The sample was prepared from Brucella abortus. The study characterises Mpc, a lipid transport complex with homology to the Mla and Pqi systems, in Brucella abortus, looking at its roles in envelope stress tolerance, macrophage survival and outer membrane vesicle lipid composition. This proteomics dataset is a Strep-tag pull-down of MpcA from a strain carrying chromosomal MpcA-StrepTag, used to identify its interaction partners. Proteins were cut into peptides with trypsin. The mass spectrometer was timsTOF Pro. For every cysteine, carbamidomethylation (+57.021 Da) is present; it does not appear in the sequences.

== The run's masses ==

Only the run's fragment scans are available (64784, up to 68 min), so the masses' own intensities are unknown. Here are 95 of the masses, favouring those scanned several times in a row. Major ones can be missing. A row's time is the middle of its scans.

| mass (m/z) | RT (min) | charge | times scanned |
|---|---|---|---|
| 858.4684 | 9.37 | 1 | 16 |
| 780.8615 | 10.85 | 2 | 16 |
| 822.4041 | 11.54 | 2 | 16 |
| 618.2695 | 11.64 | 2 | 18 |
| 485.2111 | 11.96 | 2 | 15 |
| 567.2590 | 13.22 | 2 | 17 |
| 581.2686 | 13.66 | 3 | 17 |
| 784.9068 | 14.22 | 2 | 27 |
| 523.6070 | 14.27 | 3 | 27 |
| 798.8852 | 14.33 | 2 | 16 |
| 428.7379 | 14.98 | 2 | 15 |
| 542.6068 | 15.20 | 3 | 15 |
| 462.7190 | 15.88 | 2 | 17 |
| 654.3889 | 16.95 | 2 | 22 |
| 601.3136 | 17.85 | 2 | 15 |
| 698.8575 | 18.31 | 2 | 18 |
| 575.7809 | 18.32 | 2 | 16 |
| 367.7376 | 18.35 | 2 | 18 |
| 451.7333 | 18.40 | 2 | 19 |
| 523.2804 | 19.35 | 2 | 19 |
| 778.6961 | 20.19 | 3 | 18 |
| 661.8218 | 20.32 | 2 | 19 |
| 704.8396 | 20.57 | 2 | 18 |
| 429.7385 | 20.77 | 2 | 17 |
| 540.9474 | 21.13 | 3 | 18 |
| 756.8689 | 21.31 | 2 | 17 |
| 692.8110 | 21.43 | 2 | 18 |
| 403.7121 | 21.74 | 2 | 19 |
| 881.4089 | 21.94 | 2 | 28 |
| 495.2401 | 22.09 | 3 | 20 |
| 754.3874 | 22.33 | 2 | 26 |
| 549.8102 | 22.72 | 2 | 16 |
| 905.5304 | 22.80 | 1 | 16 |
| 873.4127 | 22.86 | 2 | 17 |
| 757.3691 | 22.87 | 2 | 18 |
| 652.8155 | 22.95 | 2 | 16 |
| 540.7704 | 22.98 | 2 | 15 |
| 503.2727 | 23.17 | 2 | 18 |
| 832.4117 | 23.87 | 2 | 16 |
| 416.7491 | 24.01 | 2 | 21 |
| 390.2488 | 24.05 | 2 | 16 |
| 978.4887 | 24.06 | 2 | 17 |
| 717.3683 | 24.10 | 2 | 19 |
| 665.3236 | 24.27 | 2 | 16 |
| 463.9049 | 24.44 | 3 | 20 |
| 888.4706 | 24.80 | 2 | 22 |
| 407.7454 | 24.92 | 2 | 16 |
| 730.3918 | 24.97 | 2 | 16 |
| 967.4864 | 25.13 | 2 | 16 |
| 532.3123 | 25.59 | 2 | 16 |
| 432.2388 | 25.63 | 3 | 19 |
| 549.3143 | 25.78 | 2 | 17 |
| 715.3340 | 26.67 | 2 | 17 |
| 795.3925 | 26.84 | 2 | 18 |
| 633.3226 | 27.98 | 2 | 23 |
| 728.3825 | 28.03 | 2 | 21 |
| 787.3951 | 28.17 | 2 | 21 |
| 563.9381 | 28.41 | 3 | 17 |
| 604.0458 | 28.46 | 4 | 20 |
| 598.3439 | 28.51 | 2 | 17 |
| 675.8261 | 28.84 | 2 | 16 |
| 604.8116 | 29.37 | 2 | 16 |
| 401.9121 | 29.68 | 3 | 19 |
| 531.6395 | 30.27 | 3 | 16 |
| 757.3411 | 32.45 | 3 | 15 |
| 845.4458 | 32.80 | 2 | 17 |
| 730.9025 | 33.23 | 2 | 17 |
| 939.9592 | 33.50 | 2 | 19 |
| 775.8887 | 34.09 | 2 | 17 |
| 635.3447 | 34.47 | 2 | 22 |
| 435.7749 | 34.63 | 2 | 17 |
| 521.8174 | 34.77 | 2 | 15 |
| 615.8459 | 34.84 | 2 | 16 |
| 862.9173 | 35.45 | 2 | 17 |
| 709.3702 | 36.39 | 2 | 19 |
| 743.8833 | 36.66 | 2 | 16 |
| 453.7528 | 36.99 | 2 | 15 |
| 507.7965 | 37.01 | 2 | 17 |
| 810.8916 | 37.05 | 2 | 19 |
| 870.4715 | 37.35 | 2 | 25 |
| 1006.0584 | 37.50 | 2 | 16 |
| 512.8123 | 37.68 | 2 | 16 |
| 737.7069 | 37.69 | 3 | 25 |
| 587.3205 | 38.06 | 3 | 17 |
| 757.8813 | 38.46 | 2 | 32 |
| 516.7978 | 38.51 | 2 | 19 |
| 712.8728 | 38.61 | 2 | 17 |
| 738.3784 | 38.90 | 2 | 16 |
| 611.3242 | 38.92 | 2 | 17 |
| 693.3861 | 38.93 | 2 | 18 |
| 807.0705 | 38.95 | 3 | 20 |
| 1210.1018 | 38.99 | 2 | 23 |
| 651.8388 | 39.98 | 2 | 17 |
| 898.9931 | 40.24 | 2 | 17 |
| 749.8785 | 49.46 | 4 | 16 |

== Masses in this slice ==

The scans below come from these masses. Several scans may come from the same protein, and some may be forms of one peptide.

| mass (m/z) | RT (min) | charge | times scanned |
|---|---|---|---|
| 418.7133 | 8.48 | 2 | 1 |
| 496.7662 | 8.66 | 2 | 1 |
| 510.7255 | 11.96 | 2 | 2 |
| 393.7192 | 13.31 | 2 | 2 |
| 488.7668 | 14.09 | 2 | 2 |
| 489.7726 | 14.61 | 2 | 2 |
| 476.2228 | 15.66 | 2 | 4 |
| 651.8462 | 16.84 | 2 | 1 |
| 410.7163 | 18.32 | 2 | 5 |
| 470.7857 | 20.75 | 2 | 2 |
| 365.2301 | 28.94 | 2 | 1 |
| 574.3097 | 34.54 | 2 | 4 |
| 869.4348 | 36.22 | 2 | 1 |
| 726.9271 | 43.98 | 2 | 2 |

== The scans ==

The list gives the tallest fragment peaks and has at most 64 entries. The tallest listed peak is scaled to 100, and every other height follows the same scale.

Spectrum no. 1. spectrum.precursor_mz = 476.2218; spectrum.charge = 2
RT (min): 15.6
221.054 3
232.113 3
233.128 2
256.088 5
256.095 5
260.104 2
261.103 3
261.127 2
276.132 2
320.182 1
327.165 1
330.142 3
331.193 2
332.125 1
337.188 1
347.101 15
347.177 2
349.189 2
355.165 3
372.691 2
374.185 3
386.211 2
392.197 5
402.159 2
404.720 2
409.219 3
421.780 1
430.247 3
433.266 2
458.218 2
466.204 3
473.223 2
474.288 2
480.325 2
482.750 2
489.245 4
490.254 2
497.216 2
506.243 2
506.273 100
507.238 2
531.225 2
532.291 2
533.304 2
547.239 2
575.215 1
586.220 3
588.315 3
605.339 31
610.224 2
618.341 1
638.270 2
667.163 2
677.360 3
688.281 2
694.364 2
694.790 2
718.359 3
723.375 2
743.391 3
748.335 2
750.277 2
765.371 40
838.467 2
Fragment assignments:
internal CV-CO	232.113
internal CV	260.104
b3	347.101
y3	409.219
y4-NH3	489.245
y4	506.273
y5-NH3	588.315
y5	605.339
b6-H2O	688.281
y6	765.371
Suggested sequence: GECVPYAR (firm, 99%)
From: Dipeptide epimerase (BruAb1_1023, Q57DB1)

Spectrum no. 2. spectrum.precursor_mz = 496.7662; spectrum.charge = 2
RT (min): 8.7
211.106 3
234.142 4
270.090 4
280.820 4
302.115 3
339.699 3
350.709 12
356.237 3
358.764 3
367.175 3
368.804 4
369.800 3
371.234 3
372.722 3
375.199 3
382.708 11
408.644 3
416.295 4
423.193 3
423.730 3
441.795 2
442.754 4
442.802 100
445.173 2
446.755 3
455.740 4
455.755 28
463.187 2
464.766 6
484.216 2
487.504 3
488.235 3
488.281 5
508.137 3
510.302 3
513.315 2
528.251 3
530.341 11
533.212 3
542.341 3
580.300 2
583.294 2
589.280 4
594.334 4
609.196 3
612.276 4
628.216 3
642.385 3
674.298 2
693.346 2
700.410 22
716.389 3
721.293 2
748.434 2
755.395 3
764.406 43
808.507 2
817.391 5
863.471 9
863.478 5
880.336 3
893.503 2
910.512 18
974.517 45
Fragment assignments:
b2-H2O	211.106
y6-CH4SO++	350.709
y6++	382.708
y3	416.295
y7-NH3++	423.730
b4-H2O	445.173
b4	463.187
precursor-CH4SO++	464.766
y4-NH3	513.315
y4	530.341
y6-CH4SO	700.410
y6	764.406
y7	863.478
Suggested sequence: EVSM[Oxidation]NIKR (firm, 98%)
From: Small ribosomal subunit protein uS13 (rpsM, Q57CT0)

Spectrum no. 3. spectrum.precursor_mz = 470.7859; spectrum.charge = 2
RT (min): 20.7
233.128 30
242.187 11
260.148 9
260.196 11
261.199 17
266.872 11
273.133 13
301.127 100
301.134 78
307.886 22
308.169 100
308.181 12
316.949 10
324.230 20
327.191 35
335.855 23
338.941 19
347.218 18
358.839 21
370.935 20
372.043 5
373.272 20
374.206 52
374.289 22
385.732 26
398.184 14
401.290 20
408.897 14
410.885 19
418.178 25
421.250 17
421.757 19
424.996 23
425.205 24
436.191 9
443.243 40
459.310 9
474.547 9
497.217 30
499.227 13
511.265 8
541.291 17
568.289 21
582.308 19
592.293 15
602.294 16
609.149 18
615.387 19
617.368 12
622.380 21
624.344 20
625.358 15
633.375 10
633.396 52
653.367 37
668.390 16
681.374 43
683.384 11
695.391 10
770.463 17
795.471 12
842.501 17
Fragment assignments:
y2-H2O	242.187
y2	260.196
b3	308.169
internal PLI	324.230
internal YPL	374.206
y6++	385.732
internal HYP	398.184
y7++	421.250
internal HYPL	511.265
b5	568.289
y5	633.396
b6	681.374
y6	770.463
Suggested sequence: VAHYPLIK (good, 95%)
From: Dipeptide epimerase (BruAb1_1023, Q57DB1)

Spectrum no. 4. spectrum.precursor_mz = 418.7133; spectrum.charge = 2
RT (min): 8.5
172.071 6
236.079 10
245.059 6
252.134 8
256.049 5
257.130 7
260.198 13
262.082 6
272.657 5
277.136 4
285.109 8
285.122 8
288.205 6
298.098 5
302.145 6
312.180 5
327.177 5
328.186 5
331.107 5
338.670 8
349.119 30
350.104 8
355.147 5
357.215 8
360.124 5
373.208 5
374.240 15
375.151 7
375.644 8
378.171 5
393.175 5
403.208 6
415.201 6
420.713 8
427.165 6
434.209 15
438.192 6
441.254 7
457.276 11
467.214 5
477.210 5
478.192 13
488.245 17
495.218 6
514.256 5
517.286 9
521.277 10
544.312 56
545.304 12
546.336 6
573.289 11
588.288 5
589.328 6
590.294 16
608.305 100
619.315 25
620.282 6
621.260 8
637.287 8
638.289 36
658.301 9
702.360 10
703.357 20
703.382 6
Fragment assignments:
y2	260.198
internal SM[Oxidation]N-H2O	331.107
internal SM[Oxidation]N	349.119
y3-NH3	357.215
y3	374.240
y4-CH4SO	457.276
y4	521.277
y5-CH4SO	544.312
y5-H2O	590.294
y5	608.305
Suggested sequence: EVSM[Oxidation]NIK (firm, 98%)
From: Small ribosomal subunit protein uS13 (rpsM, Q57CT0)

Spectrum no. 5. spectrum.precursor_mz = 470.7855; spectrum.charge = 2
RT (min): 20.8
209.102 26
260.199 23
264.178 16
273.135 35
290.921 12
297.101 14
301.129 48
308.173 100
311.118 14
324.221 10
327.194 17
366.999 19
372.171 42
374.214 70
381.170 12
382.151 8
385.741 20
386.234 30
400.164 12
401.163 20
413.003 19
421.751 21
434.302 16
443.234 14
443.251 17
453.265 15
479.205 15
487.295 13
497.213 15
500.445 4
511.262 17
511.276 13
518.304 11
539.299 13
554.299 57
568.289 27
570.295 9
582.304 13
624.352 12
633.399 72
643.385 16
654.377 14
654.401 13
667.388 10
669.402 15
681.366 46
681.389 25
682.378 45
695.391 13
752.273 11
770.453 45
Same precursor as scan 3 and at about the same time. The peaks in common include scan 3's b3, b5, b6, y2, y5 and y6.
Fragment assignments:
y2	260.199
b3	308.173
internal AHY	372.171
internal YPLI	487.295
b5	568.289
y5	633.399
b6	681.366
y6	770.453
Suggested sequence: VAHYPLIK (good, 90%)
From: Dipeptide epimerase (BruAb1_1023, Q57DB1)

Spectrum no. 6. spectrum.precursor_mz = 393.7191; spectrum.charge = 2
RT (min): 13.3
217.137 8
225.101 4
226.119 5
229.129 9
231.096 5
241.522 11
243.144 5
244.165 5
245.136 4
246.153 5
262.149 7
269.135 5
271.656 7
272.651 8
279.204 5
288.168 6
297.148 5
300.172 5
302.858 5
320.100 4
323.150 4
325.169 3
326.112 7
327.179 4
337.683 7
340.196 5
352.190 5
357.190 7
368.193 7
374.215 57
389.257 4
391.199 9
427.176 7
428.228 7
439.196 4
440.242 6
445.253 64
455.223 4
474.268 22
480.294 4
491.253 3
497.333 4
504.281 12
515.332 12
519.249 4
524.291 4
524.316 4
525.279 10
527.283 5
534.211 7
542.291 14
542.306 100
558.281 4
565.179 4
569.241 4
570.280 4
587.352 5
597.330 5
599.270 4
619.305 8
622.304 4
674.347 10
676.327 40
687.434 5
Fragment assignments:
a2	217.137
internal PAG	226.119
y2-NH3	229.129
b2	245.136
y2	246.153
y6++	271.656
y4-NH3	357.190
internal PAGAA	368.193
y4	374.215
y5-NH3	428.228
y5	445.253
y6-NH3	525.279
y6	542.306
Suggested sequence: LMPAGAAR (firm, 99%)
From: Dipeptide epimerase (BruAb1_1023, Q57DB1)

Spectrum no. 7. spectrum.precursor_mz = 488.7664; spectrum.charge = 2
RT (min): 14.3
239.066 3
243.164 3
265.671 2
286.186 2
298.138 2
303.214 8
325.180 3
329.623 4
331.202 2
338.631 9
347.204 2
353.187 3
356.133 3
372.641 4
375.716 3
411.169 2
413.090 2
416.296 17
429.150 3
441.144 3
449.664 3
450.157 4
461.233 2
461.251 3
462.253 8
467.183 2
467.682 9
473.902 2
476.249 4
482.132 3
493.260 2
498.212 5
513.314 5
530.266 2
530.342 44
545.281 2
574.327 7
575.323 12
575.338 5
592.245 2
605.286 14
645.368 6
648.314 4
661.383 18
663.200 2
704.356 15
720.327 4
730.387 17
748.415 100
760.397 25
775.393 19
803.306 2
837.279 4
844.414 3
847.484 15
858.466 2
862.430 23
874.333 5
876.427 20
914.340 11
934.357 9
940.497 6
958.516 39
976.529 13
Against scan 2, the neutral mass is about 16.00 Da lighter. The peaks in common include that scan's y3 and y4. Shifted by that mass: scan 2's y6 to 748.415, y7 to 847.484.
Fragment assignments:
y2-NH3	286.186
b3-H2O	298.138
y2	303.214
y3	416.296
y4-NH3	513.314
y4	530.342
y5	661.383
y6	748.415
y7	847.484
precursor	976.529
Suggested sequence: EVSMNIKR (firm, 99%)
From: Small ribosomal subunit protein uS13 (rpsM, Q57CT0)
Probably co-isolated: LSAVEAETR, charge 2, m/z 488.26; its peaks: y4 476.249, y5 605.286, y6 704.356, y7 775.393, y8 862.430

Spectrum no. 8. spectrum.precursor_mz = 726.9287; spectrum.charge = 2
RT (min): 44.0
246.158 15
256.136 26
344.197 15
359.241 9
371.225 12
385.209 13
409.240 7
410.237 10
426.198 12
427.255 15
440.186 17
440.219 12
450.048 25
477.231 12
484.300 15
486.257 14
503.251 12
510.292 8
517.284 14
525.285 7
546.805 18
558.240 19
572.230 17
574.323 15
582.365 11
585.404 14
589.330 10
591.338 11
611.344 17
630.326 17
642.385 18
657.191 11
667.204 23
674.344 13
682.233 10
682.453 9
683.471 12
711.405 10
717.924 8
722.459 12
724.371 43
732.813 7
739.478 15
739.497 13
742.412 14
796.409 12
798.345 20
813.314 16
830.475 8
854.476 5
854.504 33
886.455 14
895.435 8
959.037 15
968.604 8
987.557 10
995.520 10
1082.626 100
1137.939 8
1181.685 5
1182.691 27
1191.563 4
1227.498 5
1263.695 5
Fragment assignments:
y2	246.158
y3	359.241
b4	371.225
internal VVDL	427.255
y9++	484.300
b5	486.257
y5	585.404
y11++	591.338
y6	682.453
precursor-H2O++	717.924
y7-NH3	722.459
y7	739.478
y8	854.504
y10	1082.626
y11	1181.685
Suggested sequence: ATVVDLDGPLLLAR (firm, 99%)
From: Dipeptide epimerase (BruAb1_1023, Q57DB1)

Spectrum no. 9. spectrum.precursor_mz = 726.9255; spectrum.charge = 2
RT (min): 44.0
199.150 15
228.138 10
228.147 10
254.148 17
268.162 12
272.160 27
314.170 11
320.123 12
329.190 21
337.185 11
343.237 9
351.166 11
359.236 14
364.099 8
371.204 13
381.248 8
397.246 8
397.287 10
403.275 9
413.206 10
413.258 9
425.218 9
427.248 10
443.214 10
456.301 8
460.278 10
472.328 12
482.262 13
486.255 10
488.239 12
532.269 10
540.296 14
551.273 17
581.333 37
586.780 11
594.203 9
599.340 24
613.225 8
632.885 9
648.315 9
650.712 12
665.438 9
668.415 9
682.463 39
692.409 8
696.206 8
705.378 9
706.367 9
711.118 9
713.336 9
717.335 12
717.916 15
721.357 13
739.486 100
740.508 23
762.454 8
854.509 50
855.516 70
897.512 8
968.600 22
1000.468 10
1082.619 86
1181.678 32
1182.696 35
Same precursor as scan 8 and at about the same time. Shared peaks include that scan's b5, y3, y6, y7, y8, y10 and y11.
Fragment assignments:
y2-H2O	228.147
b3-H2O	254.148
b3	272.160
internal VVD	314.170
y3	359.236
internal GPLL	381.248
internal VDLD	443.214
y4	472.328
b5	486.255
b6-H2O	581.333
b6	599.340
y6-NH3	665.438
y6	682.463
precursor-H2O++	717.916
y7	739.486
y8	854.509
y10	1082.619
y11	1181.678
Suggested sequence: ATVVDLDGPLLLAR (firm, 99%)
From: Dipeptide epimerase (BruAb1_1023, Q57DB1)

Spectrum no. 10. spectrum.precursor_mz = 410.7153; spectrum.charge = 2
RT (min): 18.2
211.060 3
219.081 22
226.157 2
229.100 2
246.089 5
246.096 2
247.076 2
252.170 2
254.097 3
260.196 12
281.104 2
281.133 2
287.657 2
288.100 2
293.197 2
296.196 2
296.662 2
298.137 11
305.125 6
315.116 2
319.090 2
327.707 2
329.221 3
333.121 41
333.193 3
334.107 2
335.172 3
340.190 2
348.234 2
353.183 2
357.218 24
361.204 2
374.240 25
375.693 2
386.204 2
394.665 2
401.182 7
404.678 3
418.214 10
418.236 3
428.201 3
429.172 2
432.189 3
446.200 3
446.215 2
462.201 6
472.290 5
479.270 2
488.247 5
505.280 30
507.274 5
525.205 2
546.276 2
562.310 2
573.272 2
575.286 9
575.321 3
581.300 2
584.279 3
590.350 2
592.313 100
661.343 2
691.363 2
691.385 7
Compared with scan 4, this peptide measures about 16.00 Da lighter. Recurring here: scan 4's y2 and y3. Shifted by that mass: that scan's y4 to 505.280, y5 to 592.313.
Fragment assignments:
internal SM	219.081
internal MN	246.089
y2	260.196
y5-H2O++	287.657
y5++	296.662
b3-H2O	298.137
internal SMN	333.121
y3	374.240
internal VSMN	432.189
y4	505.280
y5-NH3	575.286
y5	592.313
y6	691.385
Suggested sequence: EVSMNIK (firm, 99%)
From: Small ribosomal subunit protein uS13 (rpsM, Q57CT0)

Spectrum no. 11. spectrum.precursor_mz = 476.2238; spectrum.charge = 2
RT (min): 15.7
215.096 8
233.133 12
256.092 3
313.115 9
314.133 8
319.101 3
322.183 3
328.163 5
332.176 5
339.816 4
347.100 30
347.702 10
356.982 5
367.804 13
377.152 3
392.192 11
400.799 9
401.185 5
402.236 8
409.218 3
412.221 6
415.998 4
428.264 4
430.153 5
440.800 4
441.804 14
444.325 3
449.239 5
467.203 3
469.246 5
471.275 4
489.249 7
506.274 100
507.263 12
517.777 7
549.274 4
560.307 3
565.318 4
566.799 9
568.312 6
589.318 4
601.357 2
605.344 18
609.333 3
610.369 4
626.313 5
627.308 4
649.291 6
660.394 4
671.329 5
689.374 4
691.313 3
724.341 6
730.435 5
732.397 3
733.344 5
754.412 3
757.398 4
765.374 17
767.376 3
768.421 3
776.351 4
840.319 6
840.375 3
Same precursor as scan 1 and at about the same time. The peaks in common include scan 1's b3, y3, y4, y5 and y6.
Fragment assignments:
b3	347.100
y3-NH3	392.192
y3	409.218
y4-NH3	489.249
y4	506.274
y5	605.344
y6	765.374
Suggested sequence: GECVPYAR (firm, 99%)
From: Dipeptide epimerase (BruAb1_1023, Q57DB1)

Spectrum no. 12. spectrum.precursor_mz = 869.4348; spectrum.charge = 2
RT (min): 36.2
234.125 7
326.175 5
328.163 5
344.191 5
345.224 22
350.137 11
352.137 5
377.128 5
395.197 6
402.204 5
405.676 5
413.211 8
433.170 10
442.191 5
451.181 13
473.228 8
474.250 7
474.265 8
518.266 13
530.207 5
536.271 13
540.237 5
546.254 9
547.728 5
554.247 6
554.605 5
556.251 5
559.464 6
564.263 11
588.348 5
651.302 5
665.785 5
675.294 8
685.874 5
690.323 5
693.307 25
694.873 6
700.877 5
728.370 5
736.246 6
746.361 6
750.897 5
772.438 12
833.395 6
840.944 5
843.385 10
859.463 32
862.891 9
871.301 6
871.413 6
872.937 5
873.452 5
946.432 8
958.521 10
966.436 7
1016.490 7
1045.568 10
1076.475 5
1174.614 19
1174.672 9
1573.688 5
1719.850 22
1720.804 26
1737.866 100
Fragment assignments:
y3	345.224
b3	350.137
b4-H2O	433.170
b4	451.181
y4	474.265
a5	536.271
b5-H2O	546.254
b5	564.263
b6-H2O	675.294
y13-H2O++	685.874
b6	693.307
y13++	694.873
y7	772.438
y8	859.463
y9	958.521
b9	966.436
y10	1045.568
y11	1174.614
precursor	1737.866
Suggested sequence: YGETIESVSGQIEAVR (firm, 99%)
From: Dipeptide epimerase (BruAb1_1023, Q57DB1)

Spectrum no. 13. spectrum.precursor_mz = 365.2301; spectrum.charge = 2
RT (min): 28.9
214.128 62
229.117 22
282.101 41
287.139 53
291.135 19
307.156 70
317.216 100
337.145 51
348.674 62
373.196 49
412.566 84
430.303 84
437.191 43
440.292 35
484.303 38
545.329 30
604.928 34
Fragment assignments:
y3	317.216
y4	430.303
y5	545.329
Suggested sequence: AIDLGLK (good, 95%)
From: Dipeptide epimerase (BruAb1_1023, Q57DB1)

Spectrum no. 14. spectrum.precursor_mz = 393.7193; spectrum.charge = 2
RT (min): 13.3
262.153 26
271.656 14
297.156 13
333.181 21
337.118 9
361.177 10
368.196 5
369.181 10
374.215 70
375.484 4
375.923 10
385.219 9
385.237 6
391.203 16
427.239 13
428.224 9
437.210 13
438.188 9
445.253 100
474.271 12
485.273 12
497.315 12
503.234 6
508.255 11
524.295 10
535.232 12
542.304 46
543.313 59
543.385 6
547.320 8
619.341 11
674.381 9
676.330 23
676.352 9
Same precursor as scan 6 and at about the same time. The peaks in common include that scan's y4, y5, y6 and y6++.
Fragment assignments:
y6++	271.656
internal PAGA	297.156
internal PAGAA	368.196
y4	374.215
y5-NH3	428.224
y5	445.253
y6	542.304
Suggested sequence: LMPAGAAR (good, 90%)
From: Dipeptide epimerase (BruAb1_1023, Q57DB1)

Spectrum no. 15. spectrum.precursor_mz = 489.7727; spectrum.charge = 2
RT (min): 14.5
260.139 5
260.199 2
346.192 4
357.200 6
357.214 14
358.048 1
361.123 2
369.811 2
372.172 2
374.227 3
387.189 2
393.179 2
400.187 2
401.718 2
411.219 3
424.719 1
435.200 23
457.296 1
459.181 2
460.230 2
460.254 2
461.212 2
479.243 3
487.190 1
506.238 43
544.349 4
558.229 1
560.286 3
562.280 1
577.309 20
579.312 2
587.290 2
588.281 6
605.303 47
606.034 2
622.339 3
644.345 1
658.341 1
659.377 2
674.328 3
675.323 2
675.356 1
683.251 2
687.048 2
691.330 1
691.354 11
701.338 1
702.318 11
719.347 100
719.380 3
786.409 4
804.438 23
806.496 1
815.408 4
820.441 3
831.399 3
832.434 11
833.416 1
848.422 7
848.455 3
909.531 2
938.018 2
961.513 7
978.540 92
Fragment assignments:
y2	260.199
y3-NH3	357.214
internal DAVN	400.187
b3	435.200
b4	506.238
y5	544.349
a5	577.309
b5-H2O	587.290
b5-NH3	588.281
b5	605.303
y6	659.377
a6	691.354
b6-H2O	701.338
b6-NH3	702.318
b6	719.347
y7-H2O	804.438
b7-NH3	815.408
b7	832.434
precursor	978.540
Suggested sequence: RYDAVNIK (firm, 99%)
From: Dipeptide epimerase (BruAb1_1023, Q57DB1)

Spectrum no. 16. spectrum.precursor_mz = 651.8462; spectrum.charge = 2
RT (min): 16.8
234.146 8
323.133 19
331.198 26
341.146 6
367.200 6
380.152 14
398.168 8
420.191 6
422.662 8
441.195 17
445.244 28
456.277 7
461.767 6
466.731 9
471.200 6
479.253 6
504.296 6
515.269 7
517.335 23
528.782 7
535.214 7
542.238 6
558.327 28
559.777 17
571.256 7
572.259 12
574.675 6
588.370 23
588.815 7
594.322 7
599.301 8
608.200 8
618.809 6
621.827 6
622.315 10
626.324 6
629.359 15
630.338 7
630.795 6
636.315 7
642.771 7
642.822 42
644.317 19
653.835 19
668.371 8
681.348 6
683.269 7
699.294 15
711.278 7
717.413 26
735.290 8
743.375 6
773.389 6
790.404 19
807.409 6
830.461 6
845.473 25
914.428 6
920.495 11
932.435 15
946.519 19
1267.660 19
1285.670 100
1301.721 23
Fragment assignments: no ion series assigned
Suggested sequence: none found
Several fragments fit a peptide of similar m/z: QTQTQEAGIISK, charge 2, m/z 652.35; its peaks: y2 234.146, y5 517.335, y6 588.370, y7 717.413, y8 845.473, y9 946.519

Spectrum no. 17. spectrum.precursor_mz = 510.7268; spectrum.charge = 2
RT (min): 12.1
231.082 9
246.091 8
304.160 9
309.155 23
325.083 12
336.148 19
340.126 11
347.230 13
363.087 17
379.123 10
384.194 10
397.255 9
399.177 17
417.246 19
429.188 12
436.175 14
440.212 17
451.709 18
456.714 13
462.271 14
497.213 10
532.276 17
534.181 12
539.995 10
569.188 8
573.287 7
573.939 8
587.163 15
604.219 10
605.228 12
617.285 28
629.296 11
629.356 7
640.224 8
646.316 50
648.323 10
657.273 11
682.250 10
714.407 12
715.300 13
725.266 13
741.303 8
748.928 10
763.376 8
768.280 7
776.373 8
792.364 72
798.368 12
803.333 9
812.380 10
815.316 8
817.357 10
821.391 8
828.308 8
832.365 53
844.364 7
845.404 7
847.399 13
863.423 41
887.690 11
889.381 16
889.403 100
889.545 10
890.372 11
Fragment assignments:
b3	246.091
y2	304.160
y3	417.246
y4	532.276
y5-NH3	629.296
y5	646.316
b8-H2O	828.308
y8	889.403
Suggested sequence: MGGENDIER (firm, 99%)
From: Dipeptide epimerase (BruAb1_1023, Q57DB1)

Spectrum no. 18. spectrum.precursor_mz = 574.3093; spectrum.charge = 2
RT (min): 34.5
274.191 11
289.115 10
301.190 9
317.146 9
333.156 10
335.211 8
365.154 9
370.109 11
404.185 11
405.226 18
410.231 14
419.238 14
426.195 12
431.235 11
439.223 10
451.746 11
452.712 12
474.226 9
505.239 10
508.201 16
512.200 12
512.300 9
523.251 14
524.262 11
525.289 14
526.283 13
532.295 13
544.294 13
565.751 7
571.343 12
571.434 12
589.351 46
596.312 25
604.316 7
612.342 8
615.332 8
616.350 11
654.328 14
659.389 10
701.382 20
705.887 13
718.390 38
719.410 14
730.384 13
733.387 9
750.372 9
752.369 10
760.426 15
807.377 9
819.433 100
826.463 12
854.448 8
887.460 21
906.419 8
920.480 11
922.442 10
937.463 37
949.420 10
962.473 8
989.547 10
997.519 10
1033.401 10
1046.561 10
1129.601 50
Fragment assignments:
y7++	410.231
y3	419.238
y5	589.351
y6	718.390
y7	819.433
y9	989.547
y10	1046.561
Suggested sequence: TGGLTEGLIMR (firm, 99%)
From: Dipeptide epimerase (BruAb1_1023, Q57DB1)

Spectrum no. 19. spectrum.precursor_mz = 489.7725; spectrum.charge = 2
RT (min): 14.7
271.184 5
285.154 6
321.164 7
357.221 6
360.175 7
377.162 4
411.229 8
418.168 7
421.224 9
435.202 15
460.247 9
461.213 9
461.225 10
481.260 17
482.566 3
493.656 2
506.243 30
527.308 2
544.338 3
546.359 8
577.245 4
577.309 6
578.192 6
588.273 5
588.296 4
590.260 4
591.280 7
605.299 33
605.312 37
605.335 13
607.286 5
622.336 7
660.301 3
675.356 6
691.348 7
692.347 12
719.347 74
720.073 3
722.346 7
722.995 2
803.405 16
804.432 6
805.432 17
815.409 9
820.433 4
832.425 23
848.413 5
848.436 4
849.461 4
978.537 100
The same precursor as scan 15 and at about the same time. Shared peaks include that scan's b3, b4, b5, b6, b7 and y5.
Fragment assignments:
internal AVN	285.154
b6++	360.175
b3-NH3	418.168
b3	435.202
precursor-NH3++	481.260
b4	506.243
y5-NH3	527.308
y5	544.338
a5	577.309
b5-NH3	588.273
b5	605.299
a6	691.348
b6	719.347
y7-H2O	804.432
b7-NH3	815.409
b7	832.425
precursor	978.537
Suggested sequence: RYDAVNIK (firm, 98%)
From: Dipeptide epimerase (BruAb1_1023, Q57DB1)

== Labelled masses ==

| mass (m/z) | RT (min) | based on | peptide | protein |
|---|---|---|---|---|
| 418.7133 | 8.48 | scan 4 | EVSM[Oxidation]NIK | rpsM |
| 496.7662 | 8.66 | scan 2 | EVSM[Oxidation]NIKR | rpsM |
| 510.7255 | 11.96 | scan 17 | MGGENDIER | Dipeptide epimerase (Q57DB1) |
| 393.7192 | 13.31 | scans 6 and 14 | LMPAGAAR | Dipeptide epimerase (Q57DB1) |
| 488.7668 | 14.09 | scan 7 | EVSMNIKR | rpsM |
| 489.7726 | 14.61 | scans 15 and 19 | RYDAVNIK | Dipeptide epimerase (Q57DB1) |
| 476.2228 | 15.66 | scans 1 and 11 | GECVPYAR | Dipeptide epimerase (Q57DB1) |
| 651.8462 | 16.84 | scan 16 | unknown | - |
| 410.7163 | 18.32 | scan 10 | EVSMNIK | rpsM |
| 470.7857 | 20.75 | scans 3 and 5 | VAHYPLIK | Dipeptide epimerase (Q57DB1) |
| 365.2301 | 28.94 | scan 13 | AIDLGLK | Dipeptide epimerase (Q57DB1) |
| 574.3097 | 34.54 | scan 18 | TGGLTEGLIMR | Dipeptide epimerase (Q57DB1) |
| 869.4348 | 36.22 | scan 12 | YGETIESVSGQIEAVR | Dipeptide epimerase (Q57DB1) |
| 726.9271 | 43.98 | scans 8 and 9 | ATVVDLDGPLLLAR | Dipeptide epimerase (Q57DB1) |

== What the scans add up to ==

- Scans 1, 3, 5, 6, 8, 9, 11, 12, 13, 14, 15, 17, 18 and 19: 9 peptides of Dipeptide epimerase (BruAb1_1023, Q57DB1). These scans cover residues 44-67, 82-89, 140-147, 150-158, 238-245, 249-259, 262-268 and 291-304 of its 326 residues.
- Scans 2, 4, 7 and 10: 2 peptides of Small ribosomal subunit protein uS13 (rpsM, Q57CT0). These scans cover residues 73-80 of its 122 residues.